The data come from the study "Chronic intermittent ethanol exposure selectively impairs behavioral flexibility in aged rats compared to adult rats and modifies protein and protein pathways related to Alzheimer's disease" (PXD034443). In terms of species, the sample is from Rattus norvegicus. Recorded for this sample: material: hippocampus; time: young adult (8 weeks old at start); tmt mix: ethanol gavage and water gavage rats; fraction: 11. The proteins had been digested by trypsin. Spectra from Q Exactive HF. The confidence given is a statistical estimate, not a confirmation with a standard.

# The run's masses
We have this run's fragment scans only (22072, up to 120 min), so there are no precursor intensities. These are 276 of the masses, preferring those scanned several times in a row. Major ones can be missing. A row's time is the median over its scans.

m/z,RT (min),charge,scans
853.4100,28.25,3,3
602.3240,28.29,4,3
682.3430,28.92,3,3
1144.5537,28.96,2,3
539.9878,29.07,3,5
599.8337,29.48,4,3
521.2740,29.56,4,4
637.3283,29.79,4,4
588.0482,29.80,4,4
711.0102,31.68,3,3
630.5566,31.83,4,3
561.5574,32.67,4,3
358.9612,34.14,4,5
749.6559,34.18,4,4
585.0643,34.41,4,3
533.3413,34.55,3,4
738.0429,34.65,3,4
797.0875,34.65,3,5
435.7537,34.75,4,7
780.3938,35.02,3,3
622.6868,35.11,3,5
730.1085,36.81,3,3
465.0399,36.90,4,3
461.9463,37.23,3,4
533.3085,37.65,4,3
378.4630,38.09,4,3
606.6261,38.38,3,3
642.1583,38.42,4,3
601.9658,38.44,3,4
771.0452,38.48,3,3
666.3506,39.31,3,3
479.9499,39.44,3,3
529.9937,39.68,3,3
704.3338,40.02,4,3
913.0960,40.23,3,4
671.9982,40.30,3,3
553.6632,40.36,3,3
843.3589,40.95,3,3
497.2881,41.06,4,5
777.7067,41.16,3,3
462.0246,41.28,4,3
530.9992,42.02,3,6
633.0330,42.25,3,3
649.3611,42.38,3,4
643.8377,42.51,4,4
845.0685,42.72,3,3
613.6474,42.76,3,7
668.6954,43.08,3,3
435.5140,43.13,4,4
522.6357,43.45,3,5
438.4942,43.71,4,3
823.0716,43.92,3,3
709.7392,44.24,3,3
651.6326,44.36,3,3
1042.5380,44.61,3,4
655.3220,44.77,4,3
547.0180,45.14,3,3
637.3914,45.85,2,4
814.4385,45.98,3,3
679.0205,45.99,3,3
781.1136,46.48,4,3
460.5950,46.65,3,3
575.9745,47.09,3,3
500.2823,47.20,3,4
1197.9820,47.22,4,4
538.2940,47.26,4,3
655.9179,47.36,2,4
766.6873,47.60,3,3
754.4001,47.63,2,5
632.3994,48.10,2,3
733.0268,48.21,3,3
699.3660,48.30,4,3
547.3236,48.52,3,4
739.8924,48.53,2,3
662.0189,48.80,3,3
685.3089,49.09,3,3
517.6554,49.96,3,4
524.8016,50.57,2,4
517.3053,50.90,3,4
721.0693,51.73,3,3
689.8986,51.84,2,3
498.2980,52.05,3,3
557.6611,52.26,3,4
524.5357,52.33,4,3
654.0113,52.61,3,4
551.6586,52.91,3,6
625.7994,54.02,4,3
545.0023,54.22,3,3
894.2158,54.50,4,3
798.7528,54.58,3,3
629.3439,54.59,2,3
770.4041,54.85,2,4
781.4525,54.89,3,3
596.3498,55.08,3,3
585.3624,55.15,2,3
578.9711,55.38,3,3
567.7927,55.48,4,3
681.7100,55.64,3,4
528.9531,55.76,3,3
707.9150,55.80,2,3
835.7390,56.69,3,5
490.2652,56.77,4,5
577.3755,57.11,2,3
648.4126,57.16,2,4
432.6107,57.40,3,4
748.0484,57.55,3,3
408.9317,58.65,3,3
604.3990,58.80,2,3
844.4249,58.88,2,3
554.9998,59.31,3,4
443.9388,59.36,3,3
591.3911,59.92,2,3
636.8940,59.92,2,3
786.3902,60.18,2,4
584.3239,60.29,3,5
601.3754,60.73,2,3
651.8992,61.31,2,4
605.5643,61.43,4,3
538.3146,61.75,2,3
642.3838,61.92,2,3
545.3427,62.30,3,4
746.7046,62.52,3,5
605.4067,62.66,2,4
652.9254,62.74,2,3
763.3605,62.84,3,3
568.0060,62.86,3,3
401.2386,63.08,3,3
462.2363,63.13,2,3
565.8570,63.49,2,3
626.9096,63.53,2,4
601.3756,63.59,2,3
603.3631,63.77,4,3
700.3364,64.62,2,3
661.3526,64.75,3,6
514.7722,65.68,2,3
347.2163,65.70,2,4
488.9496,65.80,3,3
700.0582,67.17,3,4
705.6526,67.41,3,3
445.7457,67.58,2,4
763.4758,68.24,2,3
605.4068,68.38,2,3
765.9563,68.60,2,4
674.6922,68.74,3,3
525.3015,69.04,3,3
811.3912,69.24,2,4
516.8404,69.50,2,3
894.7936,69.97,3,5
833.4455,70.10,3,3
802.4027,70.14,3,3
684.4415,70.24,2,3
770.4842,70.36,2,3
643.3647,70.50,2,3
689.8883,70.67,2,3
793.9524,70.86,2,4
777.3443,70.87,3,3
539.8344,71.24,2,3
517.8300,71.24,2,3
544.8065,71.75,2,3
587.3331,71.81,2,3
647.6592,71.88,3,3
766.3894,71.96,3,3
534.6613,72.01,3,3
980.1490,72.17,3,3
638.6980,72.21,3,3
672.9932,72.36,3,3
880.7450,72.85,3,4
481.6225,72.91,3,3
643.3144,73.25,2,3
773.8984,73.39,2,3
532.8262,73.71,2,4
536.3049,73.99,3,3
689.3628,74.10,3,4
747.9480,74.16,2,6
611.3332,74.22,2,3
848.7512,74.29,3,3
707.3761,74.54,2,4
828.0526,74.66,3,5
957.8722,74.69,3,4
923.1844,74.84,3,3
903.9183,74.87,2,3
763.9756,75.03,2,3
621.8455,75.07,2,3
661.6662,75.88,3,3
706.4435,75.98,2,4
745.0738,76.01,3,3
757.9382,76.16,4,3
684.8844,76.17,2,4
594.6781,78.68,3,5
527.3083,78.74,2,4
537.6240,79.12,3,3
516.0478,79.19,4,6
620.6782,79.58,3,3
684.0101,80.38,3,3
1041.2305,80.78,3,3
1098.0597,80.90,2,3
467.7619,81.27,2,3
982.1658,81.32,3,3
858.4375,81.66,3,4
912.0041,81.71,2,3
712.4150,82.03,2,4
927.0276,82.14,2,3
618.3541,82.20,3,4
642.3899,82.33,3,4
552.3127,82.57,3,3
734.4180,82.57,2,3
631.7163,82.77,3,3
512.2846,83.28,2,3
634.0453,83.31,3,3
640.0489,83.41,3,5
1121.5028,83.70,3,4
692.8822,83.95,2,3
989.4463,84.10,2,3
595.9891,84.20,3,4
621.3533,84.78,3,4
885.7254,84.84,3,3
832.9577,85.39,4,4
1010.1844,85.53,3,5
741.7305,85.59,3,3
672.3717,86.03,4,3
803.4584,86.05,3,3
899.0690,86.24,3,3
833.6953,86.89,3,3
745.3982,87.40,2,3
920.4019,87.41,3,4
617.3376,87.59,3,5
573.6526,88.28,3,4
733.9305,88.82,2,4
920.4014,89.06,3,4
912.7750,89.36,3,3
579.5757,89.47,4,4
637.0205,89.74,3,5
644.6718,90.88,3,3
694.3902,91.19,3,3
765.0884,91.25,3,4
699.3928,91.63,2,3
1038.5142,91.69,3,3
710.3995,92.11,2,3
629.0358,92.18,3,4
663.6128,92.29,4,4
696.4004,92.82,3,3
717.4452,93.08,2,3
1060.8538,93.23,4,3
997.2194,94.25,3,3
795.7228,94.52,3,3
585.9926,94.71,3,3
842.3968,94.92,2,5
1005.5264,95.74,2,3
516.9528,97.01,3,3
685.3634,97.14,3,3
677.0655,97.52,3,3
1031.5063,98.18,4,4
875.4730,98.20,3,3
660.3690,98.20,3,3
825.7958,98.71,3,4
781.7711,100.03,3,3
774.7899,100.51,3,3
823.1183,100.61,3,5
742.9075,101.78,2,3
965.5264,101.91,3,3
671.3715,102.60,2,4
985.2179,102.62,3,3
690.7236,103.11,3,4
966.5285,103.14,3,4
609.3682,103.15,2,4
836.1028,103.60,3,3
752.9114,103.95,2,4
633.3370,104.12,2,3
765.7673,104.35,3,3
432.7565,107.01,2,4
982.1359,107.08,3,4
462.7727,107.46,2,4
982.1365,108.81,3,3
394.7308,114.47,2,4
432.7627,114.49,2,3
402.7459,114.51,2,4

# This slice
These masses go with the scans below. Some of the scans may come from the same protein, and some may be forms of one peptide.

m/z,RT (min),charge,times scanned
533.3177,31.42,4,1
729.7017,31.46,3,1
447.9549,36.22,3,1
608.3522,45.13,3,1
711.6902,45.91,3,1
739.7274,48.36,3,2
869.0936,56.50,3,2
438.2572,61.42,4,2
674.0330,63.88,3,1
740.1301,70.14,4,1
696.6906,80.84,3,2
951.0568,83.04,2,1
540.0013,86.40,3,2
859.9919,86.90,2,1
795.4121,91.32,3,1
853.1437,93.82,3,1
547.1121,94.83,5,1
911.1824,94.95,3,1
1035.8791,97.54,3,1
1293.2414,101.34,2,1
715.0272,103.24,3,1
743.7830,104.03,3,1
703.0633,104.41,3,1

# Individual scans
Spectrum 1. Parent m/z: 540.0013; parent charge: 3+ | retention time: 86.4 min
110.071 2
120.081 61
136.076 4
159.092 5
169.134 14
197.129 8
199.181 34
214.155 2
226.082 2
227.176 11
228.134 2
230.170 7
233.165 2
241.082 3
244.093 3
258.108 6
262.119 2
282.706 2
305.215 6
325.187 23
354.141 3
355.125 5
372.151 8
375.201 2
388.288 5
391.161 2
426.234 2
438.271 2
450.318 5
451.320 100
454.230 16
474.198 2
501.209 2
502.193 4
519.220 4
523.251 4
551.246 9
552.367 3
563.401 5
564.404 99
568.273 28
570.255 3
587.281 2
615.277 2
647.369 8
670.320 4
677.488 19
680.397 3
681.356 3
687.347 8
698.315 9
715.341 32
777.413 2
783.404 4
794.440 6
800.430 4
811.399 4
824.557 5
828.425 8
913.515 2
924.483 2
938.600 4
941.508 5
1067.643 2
Call: LLPVQENFLLK[TMTpro]
Confidence: near certain
Could also be: none close
Protein: Calretinin (Calb2, P47728) (or a close relative)
Ion assignments: 120.081 -> imm(F); 169.134 -> int(PV-CO); 197.129 -> int(PV); 199.181 -> a2; 226.082 -> int(EN-H2O); 227.176 -> b2; 228.134 -> int(VQ); 244.093 -> int(EN); 258.108 -> int(QE); 262.119 -> int(NF); 282.706 -> y2(2+); 305.215 -> tag ion; 325.187 -> int(PVQ); 354.141 -> int(QEN-H2O); 372.151 -> int(QEN); 375.201 -> int(NFL); 391.161 -> int(ENF); 438.271 -> int(LPVQ); 451.320 -> y1; 454.230 -> int(PVQE); 519.220 -> int(QENF); 564.404 -> y2; 568.273 -> int(PVQEN); 677.488 -> y3; 680.397 -> b6; 715.341 -> int(PVQENF); 777.413 -> b7-NH3; 794.440 -> b7; 824.557 -> y4; 913.515 -> a8; 924.483 -> b8-NH3; 938.600 -> y5; 941.508 -> b8; 1067.643 -> y6

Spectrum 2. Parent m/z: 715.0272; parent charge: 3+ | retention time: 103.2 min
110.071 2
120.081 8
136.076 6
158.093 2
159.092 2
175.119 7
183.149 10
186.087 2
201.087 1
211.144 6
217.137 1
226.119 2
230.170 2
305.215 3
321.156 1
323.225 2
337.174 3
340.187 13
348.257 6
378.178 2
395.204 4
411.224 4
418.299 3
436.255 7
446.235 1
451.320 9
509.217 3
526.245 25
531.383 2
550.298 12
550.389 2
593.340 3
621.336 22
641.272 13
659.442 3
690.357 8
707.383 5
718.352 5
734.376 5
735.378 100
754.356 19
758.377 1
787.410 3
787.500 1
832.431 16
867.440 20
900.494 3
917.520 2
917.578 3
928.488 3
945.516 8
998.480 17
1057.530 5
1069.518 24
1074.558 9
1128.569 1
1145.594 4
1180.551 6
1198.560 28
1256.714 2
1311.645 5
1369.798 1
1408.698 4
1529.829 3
Call: [TMTpro]-MNANPLEAMLLDMGYR
Confidence: near certain
Could also be: none close
Protein: WD and tetratricopeptide repeats protein 1 (Wdtc1, A6ISW4)
Ion assignments: 136.076 -> imm(Y); 158.093 -> y1-NH3; 175.119 -> y1; 183.149 -> int(PL-CO); 186.087 -> int(NA); 201.087 -> int(EA); 211.144 -> int(PL); 305.215 -> tag ion; 321.156 -> y2-NH3; 340.187 -> int(PLE); 378.178 -> y3-NH3; 395.204 -> y3; 411.224 -> int(PLEA); 436.255 -> b1; 509.217 -> y4-NH3; 526.245 -> y4; 550.298 -> b2; 593.340 -> a3; 621.336 -> b3; 641.272 -> y5; 707.383 -> a4; 718.352 -> b4-NH3; 735.378 -> b4; 754.356 -> y6; 832.431 -> b5; 867.440 -> y7; 917.520 -> a6; 928.488 -> b6-NH3; 945.516 -> b6; 998.480 -> y8; 1057.530 -> b7-NH3; 1069.518 -> y9; 1074.558 -> b7; 1128.569 -> b8-NH3; 1145.594 -> b8; 1180.551 -> y10-H2O; 1198.560 -> y10; 1311.645 -> y11; 1408.698 -> y12

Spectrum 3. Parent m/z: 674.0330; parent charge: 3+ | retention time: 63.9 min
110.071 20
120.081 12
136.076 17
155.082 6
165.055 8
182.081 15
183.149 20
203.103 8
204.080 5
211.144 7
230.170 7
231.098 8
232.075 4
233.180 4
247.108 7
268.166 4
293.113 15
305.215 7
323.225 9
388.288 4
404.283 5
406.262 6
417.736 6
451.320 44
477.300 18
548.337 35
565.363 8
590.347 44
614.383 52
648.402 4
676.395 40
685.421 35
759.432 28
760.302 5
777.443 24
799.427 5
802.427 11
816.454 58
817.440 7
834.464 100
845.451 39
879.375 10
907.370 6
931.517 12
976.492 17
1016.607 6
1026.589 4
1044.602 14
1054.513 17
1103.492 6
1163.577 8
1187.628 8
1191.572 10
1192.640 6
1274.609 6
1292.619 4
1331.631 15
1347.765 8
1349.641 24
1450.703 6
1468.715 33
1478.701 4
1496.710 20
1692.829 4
Call: [TMTpro]-TAAQTGPLMC[Carbamidomethyl]AYK[TMTpro]
Confidence: near certain
Could also be: none close
Protein: Membrane-associated phosphatidylinositol transfer protein 1 (Pitpnm1, Q5U2N3)
Ion assignments: 136.076 -> imm(Y); 155.082 -> int(GP); 183.149 -> int(PL-CO); 204.080 -> int(C[Carbamidomethyl]A-CO); 211.144 -> int(PL); 232.075 -> int(C[Carbamidomethyl]A); 268.166 -> int(GPL); 305.215 -> tag ion; 406.262 -> b1; 451.320 -> y1; 477.300 -> b2; 548.337 -> b3; 614.383 -> y2; 648.402 -> a4; 676.395 -> b4; 685.421 -> y3; 759.432 -> b5-H2O; 777.443 -> b5; 816.454 -> b6-H2O; 817.440 -> b6-NH3; 834.464 -> b6; 845.451 -> y4; 931.517 -> b7; 976.492 -> y5; 1016.607 -> a8; 1026.589 -> b8-H2O; 1044.602 -> b8

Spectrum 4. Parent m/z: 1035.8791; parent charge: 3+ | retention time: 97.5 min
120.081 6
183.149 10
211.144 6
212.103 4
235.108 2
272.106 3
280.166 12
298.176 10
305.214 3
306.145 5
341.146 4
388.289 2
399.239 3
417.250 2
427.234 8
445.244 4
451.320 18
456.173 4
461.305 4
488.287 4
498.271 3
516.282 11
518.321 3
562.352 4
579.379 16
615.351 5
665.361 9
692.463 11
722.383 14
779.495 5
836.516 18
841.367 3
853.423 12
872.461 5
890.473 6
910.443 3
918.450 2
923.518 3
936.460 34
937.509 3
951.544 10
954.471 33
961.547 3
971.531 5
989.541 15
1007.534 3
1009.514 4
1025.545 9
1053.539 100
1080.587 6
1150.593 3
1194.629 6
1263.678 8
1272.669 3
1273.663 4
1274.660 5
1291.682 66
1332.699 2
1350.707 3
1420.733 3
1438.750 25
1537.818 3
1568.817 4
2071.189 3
Call: [TMTpro]-GVGM[Oxidation]GMTVPISFAVFPNEDGSLQK[TMTpro]
Confidence: near certain
Could also be: none close
Protein: Heme-binding protein 1 (Hebp1, A0A9K3Y6Z3)
Ion assignments: 120.081 -> imm(F); 183.149 -> int(PI-CO); 211.144 -> int(PI); 212.103 -> int(PN); 235.108 -> int(SF); 280.166 -> int(TVP-H2O); 298.176 -> int(TVP); 305.214 -> tag ion; 306.145 -> int(SFA); 341.146 -> int(PNE); 445.244 -> int(PISF); 451.320 -> y1; 456.173 -> int(PNED); 461.305 -> b2; 516.282 -> int(PISFA); 518.321 -> b3; 562.352 -> y2-NH3; 579.379 -> y2; 615.351 -> int(PISFAV); 665.361 -> b4; 692.463 -> y3; 722.383 -> b5; 779.495 -> y4; 836.516 -> y5; 853.423 -> b6; 890.473 -> b7-CH4SO; 936.460 -> b7-H2O; 951.544 -> y6; 954.471 -> b7; 989.541 -> b8-CH4SO; 1025.545 -> a8; 1053.539 -> b8; 1080.587 -> y7; 1150.593 -> b9; 1194.629 -> y8; 1263.678 -> b10; 1273.663 -> y9-H2O; 1274.660 -> y9-NH3; 1291.682 -> y9; 1332.699 -> b11-H2O; 1350.707 -> b11; 1420.733 -> y10-H2O; 1438.750 -> y10; 1537.818 -> y11; 1568.817 -> b13

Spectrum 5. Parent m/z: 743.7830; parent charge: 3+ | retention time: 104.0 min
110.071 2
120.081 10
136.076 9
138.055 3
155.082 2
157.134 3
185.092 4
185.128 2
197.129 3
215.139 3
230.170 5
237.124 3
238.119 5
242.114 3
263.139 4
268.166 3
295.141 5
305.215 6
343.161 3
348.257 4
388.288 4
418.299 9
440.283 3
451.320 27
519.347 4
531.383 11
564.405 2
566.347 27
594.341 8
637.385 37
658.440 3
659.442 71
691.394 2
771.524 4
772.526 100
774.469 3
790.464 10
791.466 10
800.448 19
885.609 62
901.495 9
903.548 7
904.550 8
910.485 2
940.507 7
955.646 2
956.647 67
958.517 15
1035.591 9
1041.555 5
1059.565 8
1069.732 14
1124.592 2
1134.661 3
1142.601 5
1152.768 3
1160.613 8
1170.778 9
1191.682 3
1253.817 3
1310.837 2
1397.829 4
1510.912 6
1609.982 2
Call: [TMTpro]-LLQILAITTGTYADK[TMTpro]
Confidence: near certain
Could also be: none close
Protein: HECT and RLD domain containing E3 ubiquitin protein ligase family member 1 (Herc1, A0A0G2JTT6)
Ion assignments: 136.076 -> imm(Y); 157.134 -> int(LA-CO); 185.128 -> int(LA); 197.129 -> int(IT-H2O); 215.139 -> int(IT); 305.215 -> tag ion; 418.299 -> b1; 451.320 -> y1; 531.383 -> b2; 566.347 -> y2; 637.385 -> y3; 659.442 -> b3; 772.526 -> b4; 800.448 -> y4; 885.609 -> b5; 901.495 -> y5; 940.507 -> y6-H2O; 956.647 -> b6; 958.517 -> y6; 1041.555 -> y7-H2O; 1059.565 -> y7; 1069.732 -> b7; 1142.601 -> y8-H2O; 1152.768 -> b8-H2O; 1160.613 -> y8; 1170.778 -> b8; 1253.817 -> b9-H2O; 1310.837 -> b10-H2O

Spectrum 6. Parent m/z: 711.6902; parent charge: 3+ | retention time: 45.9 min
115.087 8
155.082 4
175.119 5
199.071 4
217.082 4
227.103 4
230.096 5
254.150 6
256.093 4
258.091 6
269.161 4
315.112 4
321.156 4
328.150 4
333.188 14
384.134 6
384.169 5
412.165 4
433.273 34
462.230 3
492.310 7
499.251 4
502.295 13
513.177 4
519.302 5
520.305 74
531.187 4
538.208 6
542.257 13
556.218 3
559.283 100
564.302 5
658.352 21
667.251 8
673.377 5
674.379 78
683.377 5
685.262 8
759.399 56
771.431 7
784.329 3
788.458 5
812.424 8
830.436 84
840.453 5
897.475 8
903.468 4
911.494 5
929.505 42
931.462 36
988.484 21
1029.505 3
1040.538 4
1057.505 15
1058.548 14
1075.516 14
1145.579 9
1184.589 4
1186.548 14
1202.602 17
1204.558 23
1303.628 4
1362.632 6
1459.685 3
Call: [TMTpro]-QSPGPC[Carbamidomethyl]GSEVATVPETGR
Confidence: near certain
Could also be: none close
Protein: Alpha-1-inhibitor 3 (A1i3, P14046)
Ion assignments: 155.082 -> int(PG); 175.119 -> y1; 199.071 -> int(SE-H2O); 217.082 -> int(SE); 227.103 -> int(PE); 230.096 -> int(PC[Carbamidomethyl]-CO); 258.091 -> int(PC[Carbamidomethyl]); 315.112 -> int(GPC[Carbamidomethyl]); 328.150 -> int(PET); 333.188 -> y3; 412.165 -> int(PGPC[Carbamidomethyl]); 433.273 -> b1; 462.230 -> y4; 492.310 -> a2; 502.295 -> b2-H2O; 520.305 -> b2; 531.187 -> int(PC[Carbamidomethyl]GSE); 542.257 -> y5-NH3; 556.218 -> int(PGPC[Carbamidomethyl]GS); 559.283 -> y5; 658.352 -> y6; 674.379 -> b4; 759.399 -> y7; 771.431 -> b5; 812.424 -> y8-H2O; 830.436 -> y8; 903.468 -> a6; 911.494 -> y9-H2O; 929.505 -> y9; 931.462 -> b6; 988.484 -> b7; 1040.538 -> y10-H2O; 1057.505 -> b8-H2O; 1058.548 -> y10; 1075.516 -> b8; 1145.579 -> y11; 1184.589 -> y12-H2O; 1186.548 -> b9-H2O; 1202.602 -> y12; 1204.558 -> b9; 1303.628 -> b10; 1362.632 -> y13; 1459.685 -> y14

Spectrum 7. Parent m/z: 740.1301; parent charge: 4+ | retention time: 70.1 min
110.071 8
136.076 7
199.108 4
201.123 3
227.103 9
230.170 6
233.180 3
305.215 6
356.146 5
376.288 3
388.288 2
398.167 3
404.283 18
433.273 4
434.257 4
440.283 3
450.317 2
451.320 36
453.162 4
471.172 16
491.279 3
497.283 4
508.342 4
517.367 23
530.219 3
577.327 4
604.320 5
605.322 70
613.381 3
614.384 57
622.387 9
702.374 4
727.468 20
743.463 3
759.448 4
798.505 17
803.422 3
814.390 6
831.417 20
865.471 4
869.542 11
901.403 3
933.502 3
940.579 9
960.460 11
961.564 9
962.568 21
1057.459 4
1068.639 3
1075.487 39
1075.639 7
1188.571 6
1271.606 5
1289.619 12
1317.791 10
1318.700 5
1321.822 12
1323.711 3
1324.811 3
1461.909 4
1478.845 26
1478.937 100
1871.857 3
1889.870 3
Call: [TMTpro]-EGNPEEDITADQTNAQAAALYK[TMTpro]
Confidence: near certain
Could also be: none close
Protein: Macrophage-capping protein (Capg, Q6AYC4)
Ion assignments: 136.076 -> imm(Y); 199.108 -> int(PE-CO); 227.103 -> int(PE); 305.215 -> tag ion; 356.146 -> int(PEE); 398.167 -> int(GNPE); 434.257 -> b1; 451.320 -> y1; 471.172 -> int(PEED); 491.279 -> b2; 577.327 -> a3; 605.322 -> b3; 614.384 -> y2; 702.374 -> b4; 727.468 -> y3; 798.505 -> y4; 803.422 -> a5; 814.390 -> b5-NH3; 831.417 -> b5; 869.542 -> y5; 933.502 -> y15-NH3(2+); 940.579 -> y6; 960.460 -> b6; 1068.639 -> y7; 1075.487 -> b7; 1188.571 -> b8; 1271.606 -> b9-H2O; 1289.619 -> b9; 1871.857 -> b15-H2O; 1889.870 -> b15

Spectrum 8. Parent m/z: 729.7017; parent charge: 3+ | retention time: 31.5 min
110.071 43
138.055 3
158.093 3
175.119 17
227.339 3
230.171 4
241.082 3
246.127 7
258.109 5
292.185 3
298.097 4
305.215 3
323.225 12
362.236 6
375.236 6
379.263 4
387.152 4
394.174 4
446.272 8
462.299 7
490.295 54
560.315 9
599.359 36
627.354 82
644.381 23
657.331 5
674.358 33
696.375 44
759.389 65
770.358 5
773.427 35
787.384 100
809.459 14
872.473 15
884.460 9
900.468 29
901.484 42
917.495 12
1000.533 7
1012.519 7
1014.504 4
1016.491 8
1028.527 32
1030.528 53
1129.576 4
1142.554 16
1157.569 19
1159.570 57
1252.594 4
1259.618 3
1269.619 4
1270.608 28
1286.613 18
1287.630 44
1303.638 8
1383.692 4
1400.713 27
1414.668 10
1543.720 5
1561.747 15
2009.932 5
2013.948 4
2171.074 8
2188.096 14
Call: [TMTpro]-GQHC[Carbamidomethyl]LQEEQVNNATVR
Confidence: near certain
Could also be: none close
Protein: FYVE and coiled-coil domain-containing protein 1 (Fyco1, D3Z9D2)
Ion assignments: 110.071 -> imm(H); 158.093 -> y1-NH3; 175.119 -> y1; 258.109 -> int(QE); 298.097 -> int(HC[Carbamidomethyl]); 305.215 -> tag ion; 362.236 -> b1; 375.236 -> y3; 387.152 -> int(QEE); 446.272 -> y4; 462.299 -> a2; 490.295 -> b2; 560.315 -> y5; 599.359 -> a3; 627.354 -> b3; 657.331 -> y6-NH3; 674.358 -> y6; 759.389 -> a4; 770.358 -> b4-NH3; 773.427 -> y7; 787.384 -> b4; 872.473 -> a5; 884.460 -> y8-NH3; 900.468 -> b5; 901.484 -> y8; 1000.533 -> a6; 1012.519 -> y9-H2O; 1028.527 -> b6; 1030.528 -> y9; 1129.576 -> a7; 1142.554 -> y10-NH3; 1157.569 -> b7; 1159.570 -> y10; 1269.619 -> y11-H2O; 1270.608 -> y11-NH3; 1286.613 -> b8; 1287.630 -> y11; 1383.692 -> y12-NH3; 1400.713 -> y12; 1414.668 -> b9; 1543.720 -> y13-NH3

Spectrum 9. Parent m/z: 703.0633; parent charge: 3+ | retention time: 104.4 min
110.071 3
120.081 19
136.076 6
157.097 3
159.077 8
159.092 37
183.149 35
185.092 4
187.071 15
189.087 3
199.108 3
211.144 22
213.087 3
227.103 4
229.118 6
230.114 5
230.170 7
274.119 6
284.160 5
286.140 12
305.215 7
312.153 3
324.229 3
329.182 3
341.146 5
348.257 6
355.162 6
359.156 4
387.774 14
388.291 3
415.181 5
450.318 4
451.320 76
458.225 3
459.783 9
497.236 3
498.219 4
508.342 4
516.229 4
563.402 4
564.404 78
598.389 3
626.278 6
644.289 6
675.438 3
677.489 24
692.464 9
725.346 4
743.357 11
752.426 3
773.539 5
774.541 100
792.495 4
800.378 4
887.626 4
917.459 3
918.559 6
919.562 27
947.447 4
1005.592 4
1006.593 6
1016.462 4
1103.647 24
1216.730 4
Call: DAVETQVGFSWLPLLK[TMTpro]
Confidence: near certain
Could also be: none close
Protein: Dedicator of cytokinesis 9 (Dock9, F1LSM8)
Ion assignments: 120.081 -> imm(F); 157.097 -> int(VG); 159.077 -> a2; 159.092 -> imm(W); 183.149 -> int(LP-CO); 187.071 -> b2; 211.144 -> int(LP); 229.118 -> int(VE); 230.114 -> int(TQ); 274.119 -> int(SW); 286.140 -> b3; 305.215 -> tag ion; 324.229 -> int(LPL); 329.182 -> int(TQV); 341.146 -> int(ETQ-H2O); 359.156 -> int(ETQ); 387.774 -> y4(2+); 415.181 -> b4; 451.320 -> y1; 458.225 -> int(VETQ); 498.219 -> b5-H2O; 516.229 -> b5; 564.404 -> y2; 626.278 -> b6-H2O; 644.289 -> b6; 677.489 -> y3; 725.346 -> b7-H2O; 743.357 -> b7; 774.541 -> y4; 800.378 -> b8; 887.626 -> y5; 947.447 -> b9; 1016.462 -> b10-H2O

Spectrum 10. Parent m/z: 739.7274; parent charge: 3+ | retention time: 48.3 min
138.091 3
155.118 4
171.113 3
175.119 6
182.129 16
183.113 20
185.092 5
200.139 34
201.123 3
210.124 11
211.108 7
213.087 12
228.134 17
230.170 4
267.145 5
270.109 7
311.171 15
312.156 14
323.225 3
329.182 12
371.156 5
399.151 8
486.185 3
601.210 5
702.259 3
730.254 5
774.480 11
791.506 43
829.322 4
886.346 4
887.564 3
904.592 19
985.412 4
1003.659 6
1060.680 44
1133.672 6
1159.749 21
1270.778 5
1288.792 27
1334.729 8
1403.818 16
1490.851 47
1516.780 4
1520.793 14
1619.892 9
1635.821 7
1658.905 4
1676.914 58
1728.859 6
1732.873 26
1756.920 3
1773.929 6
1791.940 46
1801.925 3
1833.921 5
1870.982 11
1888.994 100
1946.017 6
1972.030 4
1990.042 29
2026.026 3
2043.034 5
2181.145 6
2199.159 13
Call: QVTPDGESDEVGVIPSK[TMTpro]R
Confidence: near certain
Could also be: none close
Protein: Disks large homolog 1 (Dlg1, Q62696)
Ion assignments: 175.119 -> y1; 183.113 -> int(VT-H2O); 185.092 -> int(PS); 200.139 -> a2; 201.123 -> int(VT); 210.124 -> b2-H2O; 211.108 -> b2-NH3; 213.087 -> int(PD); 228.134 -> b2; 270.109 -> int(PDG); 311.171 -> b3-H2O; 312.156 -> b3-NH3; 329.182 -> b3; 371.156 -> int(TPDG); 399.151 -> int(PDGE); 486.185 -> int(PDGES); 601.210 -> int(PDGESD); 774.480 -> y4-NH3; 791.506 -> y4; 887.564 -> y5-NH3; 904.592 -> y5; 1003.659 -> y6; 1060.680 -> y7; 1159.749 -> y8; 1270.778 -> y9-H2O; 1288.792 -> y9; 1403.818 -> y10; 1490.851 -> y11; 1619.892 -> y12; 1658.905 -> y13-H2O; 1676.914 -> y13; 1773.929 -> y14-H2O; 1791.940 -> y14; 1870.982 -> y15-H2O; 1888.994 -> y15; 1972.030 -> y16-H2O; 1990.042 -> y16; 2026.026 -> b17-NH3

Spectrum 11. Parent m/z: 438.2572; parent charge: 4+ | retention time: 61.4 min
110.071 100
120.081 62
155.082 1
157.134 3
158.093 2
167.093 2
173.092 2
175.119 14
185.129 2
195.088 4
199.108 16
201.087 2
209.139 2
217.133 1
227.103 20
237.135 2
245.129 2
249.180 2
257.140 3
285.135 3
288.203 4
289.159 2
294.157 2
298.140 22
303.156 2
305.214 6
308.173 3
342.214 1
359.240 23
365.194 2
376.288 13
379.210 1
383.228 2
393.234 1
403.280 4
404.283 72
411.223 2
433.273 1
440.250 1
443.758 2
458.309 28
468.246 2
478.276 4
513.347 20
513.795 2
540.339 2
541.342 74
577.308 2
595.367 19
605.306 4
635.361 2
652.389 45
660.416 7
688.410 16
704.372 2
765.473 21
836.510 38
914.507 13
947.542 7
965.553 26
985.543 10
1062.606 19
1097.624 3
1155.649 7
Call: [TMTpro]-VHFPEALGHVALR
Confidence: near certain
Could also be: none close
Protein: Membrane-associated phosphatidylinositol transfer protein 1 (Pitpnm1, Q5U2N3)
Ion assignments: 110.071 -> imm(H); 120.081 -> imm(F); 157.134 -> int(AL-CO); 158.093 -> y1-NH3; 167.093 -> int(GH-CO); 173.092 -> int(EA-CO); 175.119 -> y1; 185.129 -> int(AL); 195.088 -> int(GH); 199.108 -> int(PE-CO); 201.087 -> int(EA); 209.139 -> int(HV-CO); 217.133 -> int(FP-CO); 227.103 -> int(PE); 237.135 -> int(HV); 245.129 -> int(FP); 257.140 -> int(HF-CO); 285.135 -> int(HF); 288.203 -> y2; 294.157 -> int(GHV); 298.140 -> int(PEA); 305.214 -> tag ion; 308.173 -> int(LGH); 342.214 -> y3-NH3; 359.240 -> y3; 365.194 -> int(GHVA); 376.288 -> a1; 379.210 -> int(ALGH); 393.234 -> b4(2+); 404.283 -> b1; 411.223 -> int(PEAL); 458.309 -> y4; 468.246 -> int(PEALG); 513.347 -> a2; 541.342 -> b2; 595.367 -> y5; 605.306 -> int(PEALGH); 635.361 -> y6-NH3; 652.389 -> y6; 660.416 -> a3; 688.410 -> b3; 765.473 -> y7; 836.510 -> y8; 914.507 -> b5; 947.542 -> y9-H2O; 965.553 -> y9; 985.543 -> b6; 1062.606 -> y10; 1155.649 -> b8

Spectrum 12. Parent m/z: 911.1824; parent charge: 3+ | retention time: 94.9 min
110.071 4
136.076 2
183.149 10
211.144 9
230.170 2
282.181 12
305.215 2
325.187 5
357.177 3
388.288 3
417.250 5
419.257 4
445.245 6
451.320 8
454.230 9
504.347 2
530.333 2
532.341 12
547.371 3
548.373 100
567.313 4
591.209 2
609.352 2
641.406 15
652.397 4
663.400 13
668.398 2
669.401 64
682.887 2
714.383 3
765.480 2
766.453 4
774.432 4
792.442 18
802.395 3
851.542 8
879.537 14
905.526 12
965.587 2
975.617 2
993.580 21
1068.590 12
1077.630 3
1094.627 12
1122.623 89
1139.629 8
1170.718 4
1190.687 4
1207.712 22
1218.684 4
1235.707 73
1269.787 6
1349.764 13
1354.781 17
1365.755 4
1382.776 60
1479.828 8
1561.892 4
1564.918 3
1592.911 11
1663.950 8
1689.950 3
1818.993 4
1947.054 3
Call: [TMTpro]-NLHPLNELFPLAYIEDPK[TMTpro]
Confidence: near certain
Could also be: none close
Protein: Alpha-1-inhibitor 3 (A1i3, P14046) (or a close relative)
Ion assignments: 110.071 -> imm(H); 136.076 -> imm(Y); 183.149 -> int(PL-CO); 211.144 -> int(PL); 282.181 -> int(PLA); 305.215 -> tag ion; 325.187 -> int(PLN); 357.177 -> int(LNE); 419.257 -> b1; 445.245 -> int(PLAY); 451.320 -> y1; 454.230 -> int(PLNE); 504.347 -> a2; 532.341 -> b2; 548.373 -> y2; 567.313 -> int(PLNEL); 609.352 -> b8-H2O(2+); 641.406 -> a3; 663.400 -> y3; 669.401 -> b3; 682.887 -> b9-H2O(2+); 714.383 -> int(PLNELF); 766.453 -> b4; 774.432 -> y4-H2O; 792.442 -> y4; 851.542 -> a5; 879.537 -> b5; 905.526 -> y5; 965.587 -> a6; 993.580 -> b6; 1068.590 -> y6; 1094.627 -> a7; 1122.623 -> b7; 1139.629 -> y7; 1207.712 -> a8; 1218.684 -> b8-NH3; 1235.707 -> b8; 1349.764 -> y9; 1354.781 -> a9; 1365.755 -> b9-NH3; 1382.776 -> b9; 1479.828 -> b10; 1564.918 -> a11; 1592.911 -> b11; 1663.950 -> b12

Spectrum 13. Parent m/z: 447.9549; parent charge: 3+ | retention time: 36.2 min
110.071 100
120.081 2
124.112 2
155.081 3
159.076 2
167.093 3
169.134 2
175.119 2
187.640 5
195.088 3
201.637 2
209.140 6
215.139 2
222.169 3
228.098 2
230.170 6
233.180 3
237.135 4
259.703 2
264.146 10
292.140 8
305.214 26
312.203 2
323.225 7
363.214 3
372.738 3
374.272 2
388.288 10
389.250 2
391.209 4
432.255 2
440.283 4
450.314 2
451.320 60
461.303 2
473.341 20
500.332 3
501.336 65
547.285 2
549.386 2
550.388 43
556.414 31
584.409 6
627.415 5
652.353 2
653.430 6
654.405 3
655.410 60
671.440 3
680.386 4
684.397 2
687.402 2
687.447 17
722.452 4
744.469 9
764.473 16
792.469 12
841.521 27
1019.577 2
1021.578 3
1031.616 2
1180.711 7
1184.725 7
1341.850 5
Call: [TMTpro]-PVPGHVK[TMTpro]
Confidence: near certain
Could also be: none close
Protein: Alpha-1-inhibitor 3 (A1i3, P14046) (or a close relative)
Ion assignments: 110.071 -> imm(H); 155.081 -> int(PG); 167.093 -> int(GH-CO); 195.088 -> int(GH); 209.140 -> int(HV-CO); 237.135 -> int(HV); 292.140 -> int(PGH); 305.214 -> tag ion; 372.738 -> y4(2+); 374.272 -> a1; 391.209 -> int(VPGH); 451.320 -> y1; 473.341 -> a2; 501.336 -> b2; 550.388 -> y2; 627.415 -> a4; 655.410 -> b4; 687.447 -> y3; 744.469 -> y4; 764.473 -> a5; 792.469 -> b5; 841.521 -> y5; 1341.850 -> parent

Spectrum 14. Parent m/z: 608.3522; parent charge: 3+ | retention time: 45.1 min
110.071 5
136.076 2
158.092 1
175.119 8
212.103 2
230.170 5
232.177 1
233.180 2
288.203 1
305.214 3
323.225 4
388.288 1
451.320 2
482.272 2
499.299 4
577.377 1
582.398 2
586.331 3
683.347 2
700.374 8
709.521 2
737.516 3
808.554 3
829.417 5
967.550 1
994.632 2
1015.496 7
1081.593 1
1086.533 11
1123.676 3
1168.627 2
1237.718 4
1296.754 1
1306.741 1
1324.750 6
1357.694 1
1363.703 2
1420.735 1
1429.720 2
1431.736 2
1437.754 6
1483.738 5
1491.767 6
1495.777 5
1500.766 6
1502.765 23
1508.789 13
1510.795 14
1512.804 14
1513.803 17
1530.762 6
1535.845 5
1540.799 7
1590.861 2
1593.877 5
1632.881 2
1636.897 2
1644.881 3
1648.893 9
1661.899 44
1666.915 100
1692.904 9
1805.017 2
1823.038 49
Call: [TMTpro]-K[TMTpro]AWENSPNLR
Confidence: near certain
Could also be: none close
Protein: Proline-rich coiled-coil 2C (Prrc2c, A0ABK0LXS5)
Ion assignments: 158.092 -> y1-NH3; 175.119 -> y1; 288.203 -> y2; 305.214 -> tag ion; 482.272 -> y4-NH3; 499.299 -> y4; 586.331 -> y5; 683.347 -> y6-NH3; 700.374 -> y6; 709.521 -> a1; 737.516 -> b1; 808.554 -> b2; 829.417 -> y7; 994.632 -> b3; 1015.496 -> y8; 1086.533 -> y9; 1123.676 -> b4; 1237.718 -> b5; 1296.754 -> a6; 1306.741 -> b6-H2O; 1324.750 -> b6; 1535.845 -> b8; 1823.038 -> parent

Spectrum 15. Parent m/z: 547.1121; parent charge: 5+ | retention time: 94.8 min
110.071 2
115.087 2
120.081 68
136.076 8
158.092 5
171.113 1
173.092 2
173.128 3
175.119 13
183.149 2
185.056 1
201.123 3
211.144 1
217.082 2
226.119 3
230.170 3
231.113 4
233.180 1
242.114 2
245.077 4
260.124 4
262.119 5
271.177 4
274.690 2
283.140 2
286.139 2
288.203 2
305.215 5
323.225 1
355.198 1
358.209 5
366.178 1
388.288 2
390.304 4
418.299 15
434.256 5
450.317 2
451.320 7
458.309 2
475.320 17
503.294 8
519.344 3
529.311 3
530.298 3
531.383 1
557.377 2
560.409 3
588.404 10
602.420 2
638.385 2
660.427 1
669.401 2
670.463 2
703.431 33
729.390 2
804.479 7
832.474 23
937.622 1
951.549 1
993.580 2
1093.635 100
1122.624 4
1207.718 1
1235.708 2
The same neutral mass as scan 12, in a different charge state and at about the same time. Recurring here: scan 12's b3, b6, b7, b8 and y1.
Call: [TMTpro]-NLHPLNELFPLAYIEDPK[TMTpro]
Confidence: very likely
Could also be: none close
Protein: Alpha-1-inhibitor 3 (A1i3, P14046) (or a close relative)
Ion assignments: 110.071 -> imm(H); 120.081 -> imm(F); 136.076 -> imm(Y); 274.690 -> y2(2+); 305.215 -> tag ion; 451.320 -> y1; 669.401 -> b3; 832.474 -> b12(2+); 993.580 -> b6; 1122.624 -> b7; 1207.718 -> a8; 1235.708 -> b8

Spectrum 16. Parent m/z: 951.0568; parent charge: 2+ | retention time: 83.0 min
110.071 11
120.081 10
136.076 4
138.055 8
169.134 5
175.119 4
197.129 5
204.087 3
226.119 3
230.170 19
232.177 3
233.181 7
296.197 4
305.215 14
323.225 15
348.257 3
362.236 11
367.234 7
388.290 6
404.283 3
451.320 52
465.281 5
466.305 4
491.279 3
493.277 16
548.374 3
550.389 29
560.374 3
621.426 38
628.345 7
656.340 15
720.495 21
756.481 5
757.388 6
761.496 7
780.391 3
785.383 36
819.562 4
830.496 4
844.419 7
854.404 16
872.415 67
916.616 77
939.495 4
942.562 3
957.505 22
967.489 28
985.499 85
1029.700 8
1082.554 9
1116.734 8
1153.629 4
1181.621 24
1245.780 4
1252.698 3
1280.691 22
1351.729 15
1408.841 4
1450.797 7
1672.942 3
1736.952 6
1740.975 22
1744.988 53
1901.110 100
Call: [TMTpro]-GMYESLPVVAVK[TMTpro]
Confidence: near certain
Could also be: none close
Protein: Alpha-1-inhibitor 3 (A1i3, P14046)
Ion assignments: 136.076 -> imm(Y); 169.134 -> int(PV-CO); 197.129 -> int(PV); 296.197 -> int(PVV); 305.215 -> tag ion; 362.236 -> b1; 367.234 -> int(PVVA); 451.320 -> y1; 465.281 -> a2; 466.305 -> int(PVVAV); 493.277 -> b2; 550.389 -> y2; 621.426 -> y3; 628.345 -> a3; 656.340 -> b3; 720.495 -> y4; 757.388 -> a4; 785.383 -> b4; 819.562 -> y5; 844.419 -> a5; 854.404 -> b5-H2O; 872.415 -> b5; 916.616 -> y6; 957.505 -> a6; 967.489 -> b6-H2O; 985.499 -> b6; 1029.700 -> y7; 1082.554 -> b7; 1116.734 -> y8; 1153.629 -> a8; 1181.621 -> b8; 1245.780 -> y9; 1252.698 -> a9; 1280.691 -> b9; 1351.729 -> b10; 1408.841 -> y10; 1450.797 -> b11; 1901.110 -> parent

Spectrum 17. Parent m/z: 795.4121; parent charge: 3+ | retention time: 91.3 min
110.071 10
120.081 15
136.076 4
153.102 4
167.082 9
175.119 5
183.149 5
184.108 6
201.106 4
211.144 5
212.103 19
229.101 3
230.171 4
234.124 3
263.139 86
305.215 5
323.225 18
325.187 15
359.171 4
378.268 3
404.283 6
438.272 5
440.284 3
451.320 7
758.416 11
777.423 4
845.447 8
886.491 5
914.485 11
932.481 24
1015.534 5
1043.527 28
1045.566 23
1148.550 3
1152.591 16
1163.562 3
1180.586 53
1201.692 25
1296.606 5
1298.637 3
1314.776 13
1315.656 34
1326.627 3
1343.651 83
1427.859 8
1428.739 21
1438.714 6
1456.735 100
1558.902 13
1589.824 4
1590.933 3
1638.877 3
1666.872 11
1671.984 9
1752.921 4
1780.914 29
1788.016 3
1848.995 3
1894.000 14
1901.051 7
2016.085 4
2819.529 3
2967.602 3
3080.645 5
Call: [TMTpro]-VVC[Carbamidomethyl]NHEHYIPLNLPMPF
Confidence: near certain
Could also be: none close
Protein: Dedicator of cytokinesis 9 (Dock9, F1LSM8)
Ion assignments: 110.071 -> imm(H); 120.081 -> imm(F); 136.076 -> imm(Y); 183.149 -> int(IP-CO); 201.106 -> int(PM-CO); 211.144 -> int(IP); 229.101 -> int(PM); 263.139 -> y2; 305.215 -> tag ion; 325.187 -> int(PLN); 404.283 -> b1; 438.272 -> int(IPLN); 777.423 -> b4; 886.491 -> a5; 914.485 -> b5; 1015.534 -> a6; 1043.527 -> b6; 1152.591 -> a7; 1163.562 -> b7-NH3; 1180.586 -> b7; 1315.656 -> a8; 1326.627 -> b8-NH3; 1343.651 -> b8; 1428.739 -> a9; 1438.714 -> b9-H2O; 1456.735 -> b9; 1638.877 -> a11; 1666.872 -> b11; 1752.921 -> a12; 1780.914 -> b12; 1894.000 -> b13

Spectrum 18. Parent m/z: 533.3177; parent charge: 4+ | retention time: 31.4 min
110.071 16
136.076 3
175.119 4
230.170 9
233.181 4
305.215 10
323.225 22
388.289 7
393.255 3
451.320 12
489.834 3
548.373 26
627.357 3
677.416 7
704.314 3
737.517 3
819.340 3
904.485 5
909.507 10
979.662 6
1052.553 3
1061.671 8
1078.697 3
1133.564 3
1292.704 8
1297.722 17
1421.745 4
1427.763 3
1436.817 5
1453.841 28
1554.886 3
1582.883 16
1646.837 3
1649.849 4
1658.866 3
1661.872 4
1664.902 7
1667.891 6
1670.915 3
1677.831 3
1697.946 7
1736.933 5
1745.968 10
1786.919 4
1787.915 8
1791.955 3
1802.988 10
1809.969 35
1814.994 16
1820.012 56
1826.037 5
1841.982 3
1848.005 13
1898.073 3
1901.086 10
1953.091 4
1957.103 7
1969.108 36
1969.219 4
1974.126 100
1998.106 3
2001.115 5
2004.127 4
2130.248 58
Call: [TMTpro]-K[TMTpro]ANRPYDEPK[TMTpro]
Confidence: near certain
Could also be: none close
Protein: Calretinin (Calb2, P47728)
Ion assignments: 136.076 -> imm(Y); 305.215 -> tag ion; 451.320 -> y1; 548.373 -> y2; 677.416 -> y3; 737.517 -> b1; 1052.553 -> y6; 1061.671 -> b4-NH3; 1078.697 -> b4; 1436.817 -> b7-NH3; 1453.841 -> b7; 1554.886 -> a8; 1582.883 -> b8; 2130.248 -> parent

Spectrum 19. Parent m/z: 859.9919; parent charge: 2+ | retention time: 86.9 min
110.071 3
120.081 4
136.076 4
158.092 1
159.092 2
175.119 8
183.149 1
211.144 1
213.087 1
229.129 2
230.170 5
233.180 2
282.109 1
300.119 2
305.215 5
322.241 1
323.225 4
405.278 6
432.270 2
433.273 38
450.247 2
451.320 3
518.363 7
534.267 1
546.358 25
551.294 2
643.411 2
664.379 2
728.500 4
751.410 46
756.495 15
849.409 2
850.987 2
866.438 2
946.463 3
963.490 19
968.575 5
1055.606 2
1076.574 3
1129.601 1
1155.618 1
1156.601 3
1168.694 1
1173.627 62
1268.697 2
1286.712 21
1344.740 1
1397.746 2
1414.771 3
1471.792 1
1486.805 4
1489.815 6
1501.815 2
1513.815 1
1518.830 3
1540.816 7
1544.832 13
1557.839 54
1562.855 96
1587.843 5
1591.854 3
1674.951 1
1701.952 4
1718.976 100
Call: [TMTpro]-QLPLPDSITGFAR
Confidence: near certain
Could also be: none close
Protein: CDGSH iron-sulfur domain-containing protein 2 (Cisd2, A0ABK0LB68)
Ion assignments: 120.081 -> imm(F); 158.092 -> y1-NH3; 175.119 -> y1; 183.149 -> int(LP-CO); 211.144 -> int(LP); 213.087 -> int(PD); 229.129 -> y2-NH3; 282.109 -> int(PDS-H2O); 300.119 -> int(PDS); 305.215 -> tag ion; 405.278 -> a1; 433.273 -> b1; 450.247 -> y4; 518.363 -> a2; 534.267 -> y5-NH3; 546.358 -> b2; 551.294 -> y5; 643.411 -> b3; 664.379 -> y6; 728.500 -> a4; 751.410 -> y7; 756.495 -> b4; 849.409 -> y8-NH3; 850.987 -> parent-H2O(2+); 866.438 -> y8; 946.463 -> y9-NH3; 963.490 -> y9; 968.575 -> b6; 1055.606 -> b7; 1076.574 -> y10; 1155.618 -> y11-H2O; 1156.601 -> y11-NH3; 1168.694 -> b8; 1173.627 -> y11; 1268.697 -> y12-H2O; 1286.712 -> y12; 1718.976 -> parent

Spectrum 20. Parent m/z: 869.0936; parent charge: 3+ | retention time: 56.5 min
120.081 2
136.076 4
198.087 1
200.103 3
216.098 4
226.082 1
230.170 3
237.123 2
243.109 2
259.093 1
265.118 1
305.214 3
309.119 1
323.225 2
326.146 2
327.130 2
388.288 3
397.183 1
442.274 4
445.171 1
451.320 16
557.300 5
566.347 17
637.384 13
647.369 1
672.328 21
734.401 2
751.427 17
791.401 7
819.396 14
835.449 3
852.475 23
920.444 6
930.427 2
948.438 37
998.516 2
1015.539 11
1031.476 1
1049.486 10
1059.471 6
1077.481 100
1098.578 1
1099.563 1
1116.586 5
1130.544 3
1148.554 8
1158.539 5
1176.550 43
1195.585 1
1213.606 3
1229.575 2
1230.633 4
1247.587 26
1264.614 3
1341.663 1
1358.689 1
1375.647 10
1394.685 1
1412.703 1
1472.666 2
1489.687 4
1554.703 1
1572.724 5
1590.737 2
Call: [TMTpro]-HDDFEEVAQNTYTNADK[TMTpro]
Confidence: near certain
Could also be: none close
Protein: Kalirin (Kalrn, P97924)
Ion assignments: 120.081 -> imm(F); 136.076 -> imm(Y); 198.087 -> int(NT-H2O); 200.103 -> int(AQ); 216.098 -> int(NT); 237.123 -> int(TY-CO); 243.109 -> int(QN); 259.093 -> int(EE); 265.118 -> int(TY); 305.214 -> tag ion; 442.274 -> b1; 451.320 -> y1; 557.300 -> b2; 566.347 -> y2; 637.384 -> y3; 672.328 -> b3; 734.401 -> y4-NH3; 751.427 -> y4; 791.401 -> a4; 819.396 -> b4; 835.449 -> y5-NH3; 852.475 -> y5; 920.444 -> a5; 930.427 -> b5-H2O; 948.438 -> b5; 998.516 -> y6-NH3; 1015.539 -> y6; 1049.486 -> a6; 1059.471 -> b6-H2O; 1077.481 -> b6; 1098.578 -> y7-H2O; 1099.563 -> y7-NH3; 1116.586 -> y7; 1148.554 -> a7; 1158.539 -> b7-H2O; 1176.550 -> b7; 1213.606 -> y8-NH3; 1229.575 -> b8-H2O; 1230.633 -> y8; 1247.587 -> b8; 1341.663 -> y9-NH3; 1358.689 -> y9; 1375.647 -> b9; 1412.703 -> y10-NH3; 1472.666 -> b10-NH3; 1489.687 -> b10; 1572.724 -> b11-H2O; 1590.737 -> b11

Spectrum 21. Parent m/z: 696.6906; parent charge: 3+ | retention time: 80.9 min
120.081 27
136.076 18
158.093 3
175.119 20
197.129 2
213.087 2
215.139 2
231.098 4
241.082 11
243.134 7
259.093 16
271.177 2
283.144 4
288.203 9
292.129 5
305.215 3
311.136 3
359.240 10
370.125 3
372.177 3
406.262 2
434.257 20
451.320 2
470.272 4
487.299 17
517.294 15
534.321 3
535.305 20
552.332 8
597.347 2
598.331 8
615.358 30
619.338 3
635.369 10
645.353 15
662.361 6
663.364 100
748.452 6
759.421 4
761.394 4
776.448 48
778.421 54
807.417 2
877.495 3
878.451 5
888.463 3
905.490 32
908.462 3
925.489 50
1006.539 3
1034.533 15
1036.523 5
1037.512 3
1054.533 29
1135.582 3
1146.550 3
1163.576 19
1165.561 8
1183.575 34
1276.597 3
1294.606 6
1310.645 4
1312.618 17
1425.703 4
Call: [TMTpro]-ETQLEEEFYQQALR
Confidence: near certain
Could also be: none close
Protein: Serine--tRNA ligase, mitochondrial (Sars2, D3ZM09)
Ion assignments: 120.081 -> imm(F); 136.076 -> imm(Y); 158.093 -> y1-NH3; 175.119 -> y1; 215.139 -> int(LE-CO); 231.098 -> int(EE-CO); 241.082 -> int(EE-H2O); 243.134 -> int(LE); 259.093 -> int(EE); 271.177 -> y2-NH3; 283.144 -> int(FY-CO); 288.203 -> y2; 292.129 -> int(YQ); 305.215 -> tag ion; 311.136 -> int(FY); 359.240 -> y3; 372.177 -> int(LEE); 406.262 -> a1; 434.257 -> b1; 470.272 -> y4-NH3; 487.299 -> y4; 517.294 -> b2-H2O; 535.305 -> b2; 598.331 -> y5-NH3; 615.358 -> y5; 635.369 -> a3; 645.353 -> b3-H2O; 663.364 -> b3; 748.452 -> a4; 759.421 -> b4-NH3; 761.394 -> y6-NH3; 776.448 -> b4; 778.421 -> y6; 877.495 -> a5; 888.463 -> b5-NH3; 905.490 -> b5; 908.462 -> y7-NH3; 925.489 -> y7; 1006.539 -> a6; 1034.533 -> b6; 1036.523 -> y8-H2O; 1037.512 -> y8-NH3; 1054.533 -> y8; 1135.582 -> a7; 1146.550 -> b7-NH3; 1163.576 -> b7; 1165.561 -> y9-H2O; 1183.575 -> y9; 1294.606 -> y10-H2O; 1310.645 -> b8; 1312.618 -> y10; 1425.703 -> y11

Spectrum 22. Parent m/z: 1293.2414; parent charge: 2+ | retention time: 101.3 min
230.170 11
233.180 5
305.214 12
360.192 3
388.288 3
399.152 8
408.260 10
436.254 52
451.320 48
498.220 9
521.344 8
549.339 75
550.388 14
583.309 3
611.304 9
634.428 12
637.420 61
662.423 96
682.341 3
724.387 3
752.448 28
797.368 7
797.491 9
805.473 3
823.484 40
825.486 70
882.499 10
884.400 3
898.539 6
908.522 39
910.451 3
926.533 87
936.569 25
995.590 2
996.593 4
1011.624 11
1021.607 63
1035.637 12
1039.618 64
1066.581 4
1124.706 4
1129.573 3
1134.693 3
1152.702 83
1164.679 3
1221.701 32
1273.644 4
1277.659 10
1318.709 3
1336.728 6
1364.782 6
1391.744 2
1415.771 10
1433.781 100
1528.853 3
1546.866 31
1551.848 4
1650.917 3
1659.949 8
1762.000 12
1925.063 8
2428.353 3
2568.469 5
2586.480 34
Call: [TMTpro]-MLIYTILPDGEVIADSVK[TMTpro]
Confidence: near certain
Could also be: none close
Protein: Alpha-1-inhibitor 3 (A1i3, P14046) (or a close relative)
Ion assignments: 305.214 -> tag ion; 399.152 -> int(PDGE); 408.260 -> a1; 436.254 -> b1; 451.320 -> y1; 498.220 -> int(PDGEV); 521.344 -> a2; 549.339 -> b2; 550.388 -> y2; 611.304 -> int(PDGEVI); 634.428 -> a3; 637.420 -> y3; 662.423 -> b3; 752.448 -> y4; 797.491 -> a4; 805.473 -> y5-H2O; 823.484 -> y5; 825.486 -> b4; 898.539 -> a5; 908.522 -> b5-H2O; 926.533 -> b5; 936.569 -> y6; 1011.624 -> a6; 1021.607 -> b6-H2O; 1035.637 -> y7; 1039.618 -> b6; 1124.706 -> a7; 1134.693 -> b7-H2O; 1152.702 -> b7; 1164.679 -> y8; 1221.701 -> y9; 1318.709 -> y10-H2O; 1336.728 -> y10; 1364.782 -> b9; 1415.771 -> y11-H2O; 1433.781 -> y11; 1528.853 -> y12-H2O; 1546.866 -> y12; 1659.949 -> y13

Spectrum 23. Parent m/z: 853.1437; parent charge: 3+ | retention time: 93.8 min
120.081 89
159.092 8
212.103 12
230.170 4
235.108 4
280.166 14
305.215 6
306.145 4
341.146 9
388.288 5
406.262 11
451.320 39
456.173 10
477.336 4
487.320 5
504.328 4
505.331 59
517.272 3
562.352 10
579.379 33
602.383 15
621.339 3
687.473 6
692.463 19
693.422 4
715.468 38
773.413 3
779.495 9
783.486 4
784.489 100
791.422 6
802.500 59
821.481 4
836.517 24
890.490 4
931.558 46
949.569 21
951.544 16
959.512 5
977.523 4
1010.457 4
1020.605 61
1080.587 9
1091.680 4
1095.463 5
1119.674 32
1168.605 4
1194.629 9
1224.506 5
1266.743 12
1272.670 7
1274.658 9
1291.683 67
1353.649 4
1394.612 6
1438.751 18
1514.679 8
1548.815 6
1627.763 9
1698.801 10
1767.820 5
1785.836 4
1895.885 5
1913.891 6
Relative to scan 4, this peptide measures about 548.21 Da lighter. Recurring here: that scan's y3, y4, y5, y6, y7, y8, y9 and y10. Shifted by that mass: scan 4's b7 to 406.262 (b1 here), b8 to 505.331 (b2 here), b9 to 602.383 (b3 here), b10 to 715.468 (b4 here), b11 to 802.500 (b5 here).
Call: [TMTpro]-TVPISFAVFPNEDGSLQK[TMTpro]
Confidence: near certain
Could also be: none close
Protein: Heme-binding protein 1 (Hebp1, A0A9K3Y6Z3)
Ion assignments: 120.081 -> imm(F); 212.103 -> int(PN); 235.108 -> int(SF); 305.215 -> tag ion; 306.145 -> int(SFA); 341.146 -> int(PNE); 406.262 -> b1; 451.320 -> y1; 456.173 -> int(PNED); 477.336 -> a2; 487.320 -> b2-H2O; 505.331 -> b2; 562.352 -> y2-NH3; 579.379 -> y2; 602.383 -> b3; 687.473 -> a4; 692.463 -> y3; 715.468 -> b4; 779.495 -> y4; 784.489 -> b5-H2O; 802.500 -> b5; 836.517 -> y5; 931.558 -> b6-H2O; 949.569 -> b6; 951.544 -> y6; 1020.605 -> b7; 1080.587 -> y7; 1091.680 -> a8; 1119.674 -> b8; 1194.629 -> y8; 1266.743 -> b9; 1274.658 -> y9-NH3; 1291.683 -> y9; 1438.751 -> y10

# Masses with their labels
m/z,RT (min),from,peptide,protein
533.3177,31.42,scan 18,[TMTpro]-K[TMTpro]ANRPYDEPK[TMTpro],Calb2
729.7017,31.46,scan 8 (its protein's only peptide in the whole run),[TMTpro]-GQHC[Carbamidomethyl]LQEEQVNNATVR,Fyco1 (rests on one peptide)
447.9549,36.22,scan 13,[TMTpro]-PVPGHVK[TMTpro],A1i3 (or a close relative)
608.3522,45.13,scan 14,[TMTpro]-K[TMTpro]AWENSPNLR,Prrc2c
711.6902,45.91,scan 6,[TMTpro]-QSPGPC[Carbamidomethyl]GSEVATVPETGR,A1i3
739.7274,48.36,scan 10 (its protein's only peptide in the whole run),QVTPDGESDEVGVIPSK[TMTpro]R,Dlg1 (rests on one peptide)
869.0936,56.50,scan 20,[TMTpro]-HDDFEEVAQNTYTNADK[TMTpro],Kalrn
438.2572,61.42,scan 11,[TMTpro]-VHFPEALGHVALR,Pitpnm1
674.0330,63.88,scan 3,[TMTpro]-TAAQTGPLMC[Carbamidomethyl]AYK[TMTpro],Pitpnm1
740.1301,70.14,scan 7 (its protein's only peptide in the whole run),[TMTpro]-EGNPEEDITADQTNAQAAALYK[TMTpro],Capg (rests on one peptide)
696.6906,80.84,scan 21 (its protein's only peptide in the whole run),[TMTpro]-ETQLEEEFYQQALR,Sars2 (rests on one peptide)
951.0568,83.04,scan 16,[TMTpro]-GMYESLPVVAVK[TMTpro],A1i3
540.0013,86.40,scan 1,LLPVQENFLLK[TMTpro],Calb2 (or a close relative)
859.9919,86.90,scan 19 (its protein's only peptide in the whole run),[TMTpro]-QLPLPDSITGFAR,Cisd2 (rests on one peptide)
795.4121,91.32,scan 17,[TMTpro]-VVC[Carbamidomethyl]NHEHYIPLNLPMPF,Dock9
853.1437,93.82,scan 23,[TMTpro]-TVPISFAVFPNEDGSLQK[TMTpro],Hebp1
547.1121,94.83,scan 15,[TMTpro]-NLHPLNELFPLAYIEDPK[TMTpro],A1i3 (or a close relative)
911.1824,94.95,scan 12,[TMTpro]-NLHPLNELFPLAYIEDPK[TMTpro],A1i3 (or a close relative)
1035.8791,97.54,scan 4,[TMTpro]-GVGM[Oxidation]GMTVPISFAVFPNEDGSLQK[TMTpro],Hebp1
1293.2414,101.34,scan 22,[TMTpro]-MLIYTILPDGEVIADSVK[TMTpro],A1i3 (or a close relative)
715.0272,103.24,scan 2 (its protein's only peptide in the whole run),[TMTpro]-MNANPLEAMLLDMGYR,Wdtc1 (rests on one peptide)
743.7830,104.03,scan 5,[TMTpro]-LLQILAITTGTYADK[TMTpro],Herc1
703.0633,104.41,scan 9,DAVETQVGFSWLPLLK[TMTpro],Dock9

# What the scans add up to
- Scans 1 and 18: 2 peptides of Calretinin (Calb2, P47728). These scans cover residues 142-151 and 179-189 of its 271 residues. 1 of the peptides could also come from a close relative.
- Scans 3 and 11: 2 peptides of Membrane-associated phosphatidylinositol transfer protein 1 (Pitpnm1, Q5U2N3). These scans cover residues 179-191 and 466-478 of its 1242 residues.
- Scans 4 and 23: 2 peptides of Heme-binding protein 1 (Hebp1, A0A9K3Y6Z3). These scans cover residues 73-96 of its 190 residues.
- Scans 6, 12, 13, 15, 16 and 22: 5 peptides of Alpha-1-inhibitor 3 (A1i3, P14046). These scans cover residues 154-171, 259-265, 540-557, 701-712 and 881-898 of its 1477 residues. 3 of the peptides could also come from a close relative.
- Scans 9 and 17: 2 peptides of Dedicator of cytokinesis 9 (Dock9, F1LSM8). These scans cover residues 746-761 and 1068-1084 of its 2116 residues.